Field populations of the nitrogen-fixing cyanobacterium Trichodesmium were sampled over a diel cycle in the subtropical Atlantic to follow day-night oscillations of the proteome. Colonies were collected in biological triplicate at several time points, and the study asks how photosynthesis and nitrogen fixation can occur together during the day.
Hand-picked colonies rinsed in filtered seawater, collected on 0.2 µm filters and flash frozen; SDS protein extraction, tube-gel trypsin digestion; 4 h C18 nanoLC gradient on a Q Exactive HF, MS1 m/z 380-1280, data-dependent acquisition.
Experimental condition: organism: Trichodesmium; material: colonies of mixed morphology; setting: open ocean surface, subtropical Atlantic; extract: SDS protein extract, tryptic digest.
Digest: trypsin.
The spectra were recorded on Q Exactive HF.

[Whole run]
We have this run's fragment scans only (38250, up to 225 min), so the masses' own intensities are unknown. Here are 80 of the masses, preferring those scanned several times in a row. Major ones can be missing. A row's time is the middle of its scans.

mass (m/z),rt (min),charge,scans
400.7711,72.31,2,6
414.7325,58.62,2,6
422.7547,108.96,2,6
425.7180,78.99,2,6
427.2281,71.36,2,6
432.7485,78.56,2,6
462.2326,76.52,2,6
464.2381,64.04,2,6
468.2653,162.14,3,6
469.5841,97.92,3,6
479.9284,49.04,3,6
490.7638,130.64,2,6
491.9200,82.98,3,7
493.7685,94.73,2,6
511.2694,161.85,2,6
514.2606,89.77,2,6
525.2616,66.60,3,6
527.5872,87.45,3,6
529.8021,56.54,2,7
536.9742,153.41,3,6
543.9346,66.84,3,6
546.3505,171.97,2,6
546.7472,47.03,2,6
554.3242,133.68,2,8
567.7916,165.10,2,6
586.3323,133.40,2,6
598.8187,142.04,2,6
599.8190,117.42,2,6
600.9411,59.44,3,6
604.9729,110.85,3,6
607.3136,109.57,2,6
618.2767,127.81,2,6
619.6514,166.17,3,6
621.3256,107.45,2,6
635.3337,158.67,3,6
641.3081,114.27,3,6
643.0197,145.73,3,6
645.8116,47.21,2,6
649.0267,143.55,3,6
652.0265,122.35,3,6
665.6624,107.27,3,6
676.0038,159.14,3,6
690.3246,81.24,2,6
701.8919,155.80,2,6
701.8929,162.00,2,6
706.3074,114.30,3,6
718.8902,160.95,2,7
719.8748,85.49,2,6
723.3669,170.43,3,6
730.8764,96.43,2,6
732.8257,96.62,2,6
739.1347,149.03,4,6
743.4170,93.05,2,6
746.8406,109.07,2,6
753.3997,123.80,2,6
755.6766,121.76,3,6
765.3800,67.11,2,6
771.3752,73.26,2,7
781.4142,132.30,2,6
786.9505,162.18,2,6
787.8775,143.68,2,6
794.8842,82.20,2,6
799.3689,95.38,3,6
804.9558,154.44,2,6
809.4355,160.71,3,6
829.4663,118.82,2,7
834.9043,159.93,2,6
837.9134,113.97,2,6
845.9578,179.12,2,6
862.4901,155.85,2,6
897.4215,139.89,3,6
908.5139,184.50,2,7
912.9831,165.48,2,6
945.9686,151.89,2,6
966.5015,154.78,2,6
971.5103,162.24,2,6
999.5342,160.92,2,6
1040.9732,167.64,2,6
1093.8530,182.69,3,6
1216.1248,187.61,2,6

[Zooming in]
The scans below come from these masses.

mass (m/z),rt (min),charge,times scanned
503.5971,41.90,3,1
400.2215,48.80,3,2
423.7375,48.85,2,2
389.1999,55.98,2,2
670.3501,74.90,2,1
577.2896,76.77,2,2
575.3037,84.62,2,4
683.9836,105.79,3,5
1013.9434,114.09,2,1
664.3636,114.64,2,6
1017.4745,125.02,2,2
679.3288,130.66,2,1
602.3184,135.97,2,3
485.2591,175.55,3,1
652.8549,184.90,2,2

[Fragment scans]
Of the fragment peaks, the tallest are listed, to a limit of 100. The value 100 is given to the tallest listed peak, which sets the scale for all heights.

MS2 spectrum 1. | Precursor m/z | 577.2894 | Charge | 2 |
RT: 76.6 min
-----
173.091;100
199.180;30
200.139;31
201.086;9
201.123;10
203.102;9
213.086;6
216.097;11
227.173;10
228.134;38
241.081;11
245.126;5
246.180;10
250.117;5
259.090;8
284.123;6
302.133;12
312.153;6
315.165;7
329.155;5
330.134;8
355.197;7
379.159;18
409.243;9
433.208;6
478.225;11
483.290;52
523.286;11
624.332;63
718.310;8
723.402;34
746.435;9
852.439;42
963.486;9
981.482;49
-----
Marked peaks:
246.180  y2 +VK
409.243  y3 +Y
523.286  y4 +N
624.332  y5 +T
723.402  y6 +V
852.439  y7 +E
981.482  y8 +E
173.091  b2 +TA
302.133  b3 +E
284.123  b3-H2O
201.086  internal AE
201.123  internal VT
216.097  internal TN
241.081  internal EE-H2O
259.090  internal EE
315.165  internal VTN
379.159  internal TNY
478.225  internal VTNY
Call: TAEEVTNYVK (prob. 99%)

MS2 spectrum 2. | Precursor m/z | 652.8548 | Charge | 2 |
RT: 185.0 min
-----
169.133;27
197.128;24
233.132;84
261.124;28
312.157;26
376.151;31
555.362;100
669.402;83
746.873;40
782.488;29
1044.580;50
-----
Marked peaks:
555.362  y5
669.402  y6 +N
782.488  y7 +L
1044.580  y9 +DF
261.124  b2 +M[+15.9949]L
376.151  b3 +D
197.128  b2-CH4SO
312.157  b3-CH4SO
233.132  a2
Call: M[+15.9949]LDFLNPILGR (prob. 99%)

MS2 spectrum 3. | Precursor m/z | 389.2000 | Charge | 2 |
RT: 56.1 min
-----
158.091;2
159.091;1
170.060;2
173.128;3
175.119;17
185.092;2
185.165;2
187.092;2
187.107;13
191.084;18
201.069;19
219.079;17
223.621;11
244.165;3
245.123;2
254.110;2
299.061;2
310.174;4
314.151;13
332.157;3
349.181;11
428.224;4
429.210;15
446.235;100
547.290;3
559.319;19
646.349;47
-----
Marked peaks:
175.119  y1 +R
349.181  y3 +SS
446.235  y4 +P
223.621  y4++
559.319  y5 +L
646.349  y6 +S
219.079  b2 +MS
158.091  y1-NH3
245.123  y2-NH3
332.157  y3-NH3
428.224  y4-H2O
201.069  b2-H2O
314.151  b3-H2O
191.084  a2
185.092  internal PS
Call: MSLPSSR (prob. 99%)

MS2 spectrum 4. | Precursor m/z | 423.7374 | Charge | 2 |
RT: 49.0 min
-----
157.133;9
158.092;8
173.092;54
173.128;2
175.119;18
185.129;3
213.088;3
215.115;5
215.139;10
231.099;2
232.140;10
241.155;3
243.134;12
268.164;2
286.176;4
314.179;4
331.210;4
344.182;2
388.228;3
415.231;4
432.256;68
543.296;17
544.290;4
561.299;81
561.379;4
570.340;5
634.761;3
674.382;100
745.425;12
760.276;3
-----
Marked peaks:
175.119  y1 +R
232.140  y2 +G
331.210  y3 +V
432.256  y4 +T
561.299  y5 +E
674.382  y6 +L
745.425  y7 +A
173.092  b2 +TA
286.176  b3 +L
158.092  y1-NH3
215.115  y2-NH3
314.179  y3-NH3
268.164  b3-H2O
157.133  internal AL-CO
185.129  internal AL
213.088  internal ET-H2O
215.139  internal LE-CO
231.099  internal ET
243.134  internal LE
344.182  internal LET
Call: TALETVGR (prob. 99%)

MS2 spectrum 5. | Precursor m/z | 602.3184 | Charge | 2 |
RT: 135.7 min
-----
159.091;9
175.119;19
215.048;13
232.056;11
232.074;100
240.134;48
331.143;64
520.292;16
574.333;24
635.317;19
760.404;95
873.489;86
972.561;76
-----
Marked peaks:
175.119  y1 +R
574.333  y5
760.404  y6 +W
873.489  y7 +L
972.561  y8 +V
232.074  b2 +AC[+57.0215]
331.143  b3 +V
159.091  imm W
Call: AC[+57.0215]VLWNSVVR (prob. 99%)

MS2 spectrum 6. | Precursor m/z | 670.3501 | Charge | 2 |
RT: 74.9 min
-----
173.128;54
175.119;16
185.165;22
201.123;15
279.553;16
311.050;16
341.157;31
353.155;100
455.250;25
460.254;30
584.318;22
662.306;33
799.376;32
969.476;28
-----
Marked peaks:
175.119  y1 +R
460.254  y4 +SPT
662.306  y6 +SD
799.376  y7 +H
969.476  y9 +GI
201.123  b2 +SI
173.128  a2
Call: SIGLGIHSDSPTR (prob. 99%)

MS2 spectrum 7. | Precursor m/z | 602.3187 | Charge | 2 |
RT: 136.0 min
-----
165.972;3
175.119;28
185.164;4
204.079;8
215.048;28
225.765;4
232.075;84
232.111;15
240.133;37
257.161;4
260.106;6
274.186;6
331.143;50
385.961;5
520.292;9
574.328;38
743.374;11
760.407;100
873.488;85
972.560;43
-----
Same precursor as scan 5 and at about the same time. Recurring here: scan 5's b2, b3, y1, y5, y6, y7 and y8.
Marked peaks:
175.119  y1 +R
274.186  y2 +V
574.328  y5 +NSV
760.407  y6 +W
873.488  y7 +L
972.560  y8 +V
232.075  b2 +AC[+57.0215]
331.143  b3 +V
257.161  y2-NH3
743.374  y6-NH3
204.079  a2
232.111  internal C[+57.0215]V-CO
260.106  internal C[+57.0215]V
Call: AC[+57.0215]VLWNSVVR (prob. 99%)

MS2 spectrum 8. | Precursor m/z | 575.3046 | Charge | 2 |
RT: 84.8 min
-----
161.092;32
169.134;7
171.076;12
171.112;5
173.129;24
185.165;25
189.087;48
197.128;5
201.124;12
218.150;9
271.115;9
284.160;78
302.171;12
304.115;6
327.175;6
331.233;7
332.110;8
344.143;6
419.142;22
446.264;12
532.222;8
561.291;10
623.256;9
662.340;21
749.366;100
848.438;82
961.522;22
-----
Marked peaks:
218.150  y2 +AK
331.233  y3 +L
446.264  y4 +D
561.291  y5 +D
662.340  y6 +T
749.366  y7 +S
848.438  y8 +V
961.522  y9 +I
189.087  b2 +TS
302.171  b3 +I
201.124  y2-NH3
171.076  b2-H2O
284.160  b3-H2O
161.092  a2
304.115  internal STD
332.110  internal TDD
344.143  internal DDL
419.142  internal STDD
Call: TSIVSTDDLAK (prob. 99%)

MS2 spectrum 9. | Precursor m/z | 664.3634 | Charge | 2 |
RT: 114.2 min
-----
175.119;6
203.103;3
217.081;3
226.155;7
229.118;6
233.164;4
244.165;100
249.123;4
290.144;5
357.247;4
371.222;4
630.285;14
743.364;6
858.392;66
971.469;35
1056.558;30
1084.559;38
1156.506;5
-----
Marked peaks:
244.165  y2 +PK
357.247  y3 +L
630.285  b6
743.364  b7 +L
858.392  b8 +D
971.469  b9 +L
1084.559  b10 +L
226.155  y2-H2O
1056.558  a10
217.081  internal ES
229.118  internal LD
Call: REESGALDLLPK (prob. 90%)

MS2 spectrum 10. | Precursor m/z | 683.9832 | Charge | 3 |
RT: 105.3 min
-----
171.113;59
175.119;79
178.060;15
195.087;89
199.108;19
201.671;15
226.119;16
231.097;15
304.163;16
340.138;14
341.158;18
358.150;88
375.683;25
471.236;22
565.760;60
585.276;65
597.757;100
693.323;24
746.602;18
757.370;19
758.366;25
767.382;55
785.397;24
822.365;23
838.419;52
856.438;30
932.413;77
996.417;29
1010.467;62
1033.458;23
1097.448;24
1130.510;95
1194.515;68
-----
Marked peaks:
175.119  y1 +R
304.163  y2 +E
693.323  y5 +EM[+15.9949]L
822.365  y6 +E
996.417  y7 +C[+71.0371]
1097.448  y8 +T
1194.515  y9 +P
597.757  y9++
195.087  b2 +GH
358.150  b3 +Y
471.236  b4 +L
585.276  b5 +N
785.397  b7 +VT
856.438  b8 +A
758.366  y6-CH4SO
932.413  y7-CH4SO
1033.458  y8-CH4SO
1130.510  y9-CH4SO
565.760  y9-CH4SO++
340.138  b3-H2O
767.382  b7-H2O
838.419  b8-H2O
171.113  internal PT-CO
199.108  internal PT
Call: GHYLNVTAPTC[+71.0371]EEM[+15.9949]LER (prob. 90%)

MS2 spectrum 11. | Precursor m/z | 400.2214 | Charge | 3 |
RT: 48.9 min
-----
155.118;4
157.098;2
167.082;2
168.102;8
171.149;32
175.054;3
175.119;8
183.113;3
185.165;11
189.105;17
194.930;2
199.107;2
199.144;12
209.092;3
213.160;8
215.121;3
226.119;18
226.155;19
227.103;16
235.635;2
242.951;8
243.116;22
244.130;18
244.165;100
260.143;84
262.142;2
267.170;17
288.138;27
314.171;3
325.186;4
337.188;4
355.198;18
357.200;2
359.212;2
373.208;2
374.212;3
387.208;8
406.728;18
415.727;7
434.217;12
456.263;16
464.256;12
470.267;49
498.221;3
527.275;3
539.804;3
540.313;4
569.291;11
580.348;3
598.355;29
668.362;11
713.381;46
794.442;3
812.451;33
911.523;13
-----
Marked peaks:
244.165  y2 +PK
373.208  y3 +E
470.267  y4 +P
235.635  y4++
598.355  y5 +K
713.381  y6 +D
357.200  y6++
812.451  y7 +V
406.728  y7++
387.208  b3 +C[+57.0215]II
226.155  y2-H2O
355.198  y3-H2O
580.348  y5-H2O
794.442  y7-H2O
359.212  a3
185.165  internal IV-CO
199.107  internal PE-CO
209.092  internal PE-H2O
213.160  internal IV
227.103  internal PE
244.130  internal DK
Call: C[+57.0215]IIVDKPEPK (prob. 99%)

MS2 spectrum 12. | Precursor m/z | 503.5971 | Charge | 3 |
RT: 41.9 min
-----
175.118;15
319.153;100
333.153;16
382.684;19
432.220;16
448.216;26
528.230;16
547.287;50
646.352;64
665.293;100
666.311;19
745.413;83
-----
Marked peaks:
175.118  y1 +R
448.216  y4 +GSE
547.287  y5 +V
646.352  y6 +V
745.413  y7 +V
528.230  b4
665.293  b5 +H
333.153  b5++
382.684  b6++ +V
432.220  b7++ +V
Call: RPNC[+57.0215]HVVVVGSER (prob. 99%)

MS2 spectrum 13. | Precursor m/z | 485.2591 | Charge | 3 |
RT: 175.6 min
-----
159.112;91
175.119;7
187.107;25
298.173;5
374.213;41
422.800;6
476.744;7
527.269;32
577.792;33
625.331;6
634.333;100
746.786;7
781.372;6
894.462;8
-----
Marked peaks:
175.119  y1 +R
374.213  y4 +AAG
476.744  y10++
527.269  y11++ +T
577.792  y12++ +T
634.333  y13++ +I
187.107  b2 +SV
625.331  y13-H2O++
159.112  a2
Call: SVITTVISAADAAGR + a sodium ion in place of a proton (+21.982 Da) (site open) (prob. 40%)

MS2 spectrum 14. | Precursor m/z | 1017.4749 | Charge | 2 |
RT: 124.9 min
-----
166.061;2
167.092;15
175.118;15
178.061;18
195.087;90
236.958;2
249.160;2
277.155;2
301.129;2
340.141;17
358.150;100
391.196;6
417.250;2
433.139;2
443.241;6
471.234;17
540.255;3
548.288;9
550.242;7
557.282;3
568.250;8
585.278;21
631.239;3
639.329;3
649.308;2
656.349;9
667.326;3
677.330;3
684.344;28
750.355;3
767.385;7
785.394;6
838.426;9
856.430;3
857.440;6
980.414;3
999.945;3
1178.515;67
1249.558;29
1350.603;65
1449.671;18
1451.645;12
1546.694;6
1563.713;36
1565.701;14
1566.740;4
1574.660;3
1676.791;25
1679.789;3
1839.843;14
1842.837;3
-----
Against scan 10, the neutral mass is about 15.99 Da lighter. The peaks in common include scan 10's b2, b3, b4, b5, b7, b8 and y1. Moved by the same mass: that scan's y5 to 677.330, y7 to 980.414, y9 to 1178.515.
Marked peaks:
175.118  y1 +R
417.250  y3 +LE
548.288  y4 +M
677.330  y5 +E
980.414  y7 +C[+57.0215]E[+14.0157]
1178.515  y9 +PT
1249.558  y10 +A
1350.603  y11 +T
1449.671  y12 +V
1563.713  y13 +N
1676.791  y14 +L
1839.843  y15 +Y
195.087  b2 +GH
358.150  b3 +Y
471.234  b4 +L
585.278  b5 +N
684.344  b6 +V
785.394  b7 +T
856.430  b8 +A
1546.694  y13-NH3
340.141  b3-H2O
568.250  b5-NH3
667.326  b6-NH3
767.385  b7-H2O
838.426  b8-H2O
167.092  a2
443.241  a4
557.282  a5
656.349  a6
249.160  internal YL-CO
277.155  internal YL
301.129  internal HY
391.196  internal YLN
433.139  internal C[+57.0215]E[+14.0157]E
631.239  internal PTC[+57.0215]E[+14.0157]E
Call: GHYLNVTAPTC[+57.0215]E[+14.0157]EMLER (prob. 85%)

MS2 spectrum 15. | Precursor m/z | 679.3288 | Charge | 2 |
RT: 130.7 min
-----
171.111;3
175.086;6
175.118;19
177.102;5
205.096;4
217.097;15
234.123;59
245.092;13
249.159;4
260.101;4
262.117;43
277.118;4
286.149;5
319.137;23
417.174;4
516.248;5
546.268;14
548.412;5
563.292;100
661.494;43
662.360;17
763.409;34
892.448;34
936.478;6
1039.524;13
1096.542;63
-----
Marked peaks:
175.118  y1 +R
563.292  y4 +PYQ
662.360  y5 +V
763.409  y6 +T
892.448  y7 +E
1039.524  y8 +F
1096.542  y9 +G
262.117  b2 +NF
319.137  b3 +G
286.149  y2-NH3
546.268  y4-NH3
245.092  b2-NH3
234.123  a2
177.102  internal FG-CO
205.096  internal FG
277.118  internal FE
Call: NFGFETVPYQR (prob. 99%)

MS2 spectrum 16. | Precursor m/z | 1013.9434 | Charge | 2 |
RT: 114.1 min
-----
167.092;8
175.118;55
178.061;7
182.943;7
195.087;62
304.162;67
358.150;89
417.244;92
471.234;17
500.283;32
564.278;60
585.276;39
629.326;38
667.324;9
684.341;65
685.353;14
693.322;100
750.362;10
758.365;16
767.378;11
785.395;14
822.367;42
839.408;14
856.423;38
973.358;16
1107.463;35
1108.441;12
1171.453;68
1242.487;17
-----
Relative to scan 10, this peptide measures about 23.06 Da lighter. The peaks in common include scan 10's b4, b5, b7, b8, y1, y2, y5 and y6. Moved by the same mass: scan 10's y7 to 973.358, y9 to 1171.453.
Marked peaks:
175.118  y1 +R
304.162  y2 +E
417.244  y3 +L
564.278  y4 +M[+15.9949]
693.322  y5 +E
822.367  y6 +E
973.358  y7 +C[+47.9847]
1171.453  y9 +PT
1242.487  y10 +A
195.087  b2 +GH
358.150  b3 +Y
471.234  b4 +L
585.276  b5 +N
684.341  b6 +V
785.395  b7 +T
856.423  b8 +A
500.283  y4-CH4SO
629.326  y5-CH4SO
758.365  y6-CH4SO
1107.463  y9-CH4SO
667.324  b6-NH3
767.378  b7-H2O
839.408  b8-NH3
167.092  a2
Call: GHYLNVTAPTC[+47.9847]EEM[+15.9949]LER (prob. 90%)

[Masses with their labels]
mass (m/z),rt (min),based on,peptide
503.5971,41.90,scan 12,RPNC[+57.0215]HVVVVGSER
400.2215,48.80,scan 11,C[+57.0215]IIVDKPEPK
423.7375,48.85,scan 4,TALETVGR
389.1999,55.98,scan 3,MSLPSSR
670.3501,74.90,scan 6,SIGLGIHSDSPTR
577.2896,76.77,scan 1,TAEEVTNYVK
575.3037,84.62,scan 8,TSIVSTDDLAK
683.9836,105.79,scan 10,GHYLNVTAPTC[+71.0371]EEM[+15.9949]LER
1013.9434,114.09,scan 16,GHYLNVTAPTC[+47.9847]EEM[+15.9949]LER
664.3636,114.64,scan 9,REESGALDLLPK
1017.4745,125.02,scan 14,GHYLNVTAPTC[+57.0215]E[+14.0157]EMLER
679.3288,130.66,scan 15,NFGFETVPYQR
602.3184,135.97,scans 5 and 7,AC[+57.0215]VLWNSVVR
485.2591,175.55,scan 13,"SVITTVISAADAAGR plus a sodium ion in place of a proton (+21.982 Da), site not determined (only a guess)"
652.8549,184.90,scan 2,M[+15.9949]LDFLNPILGR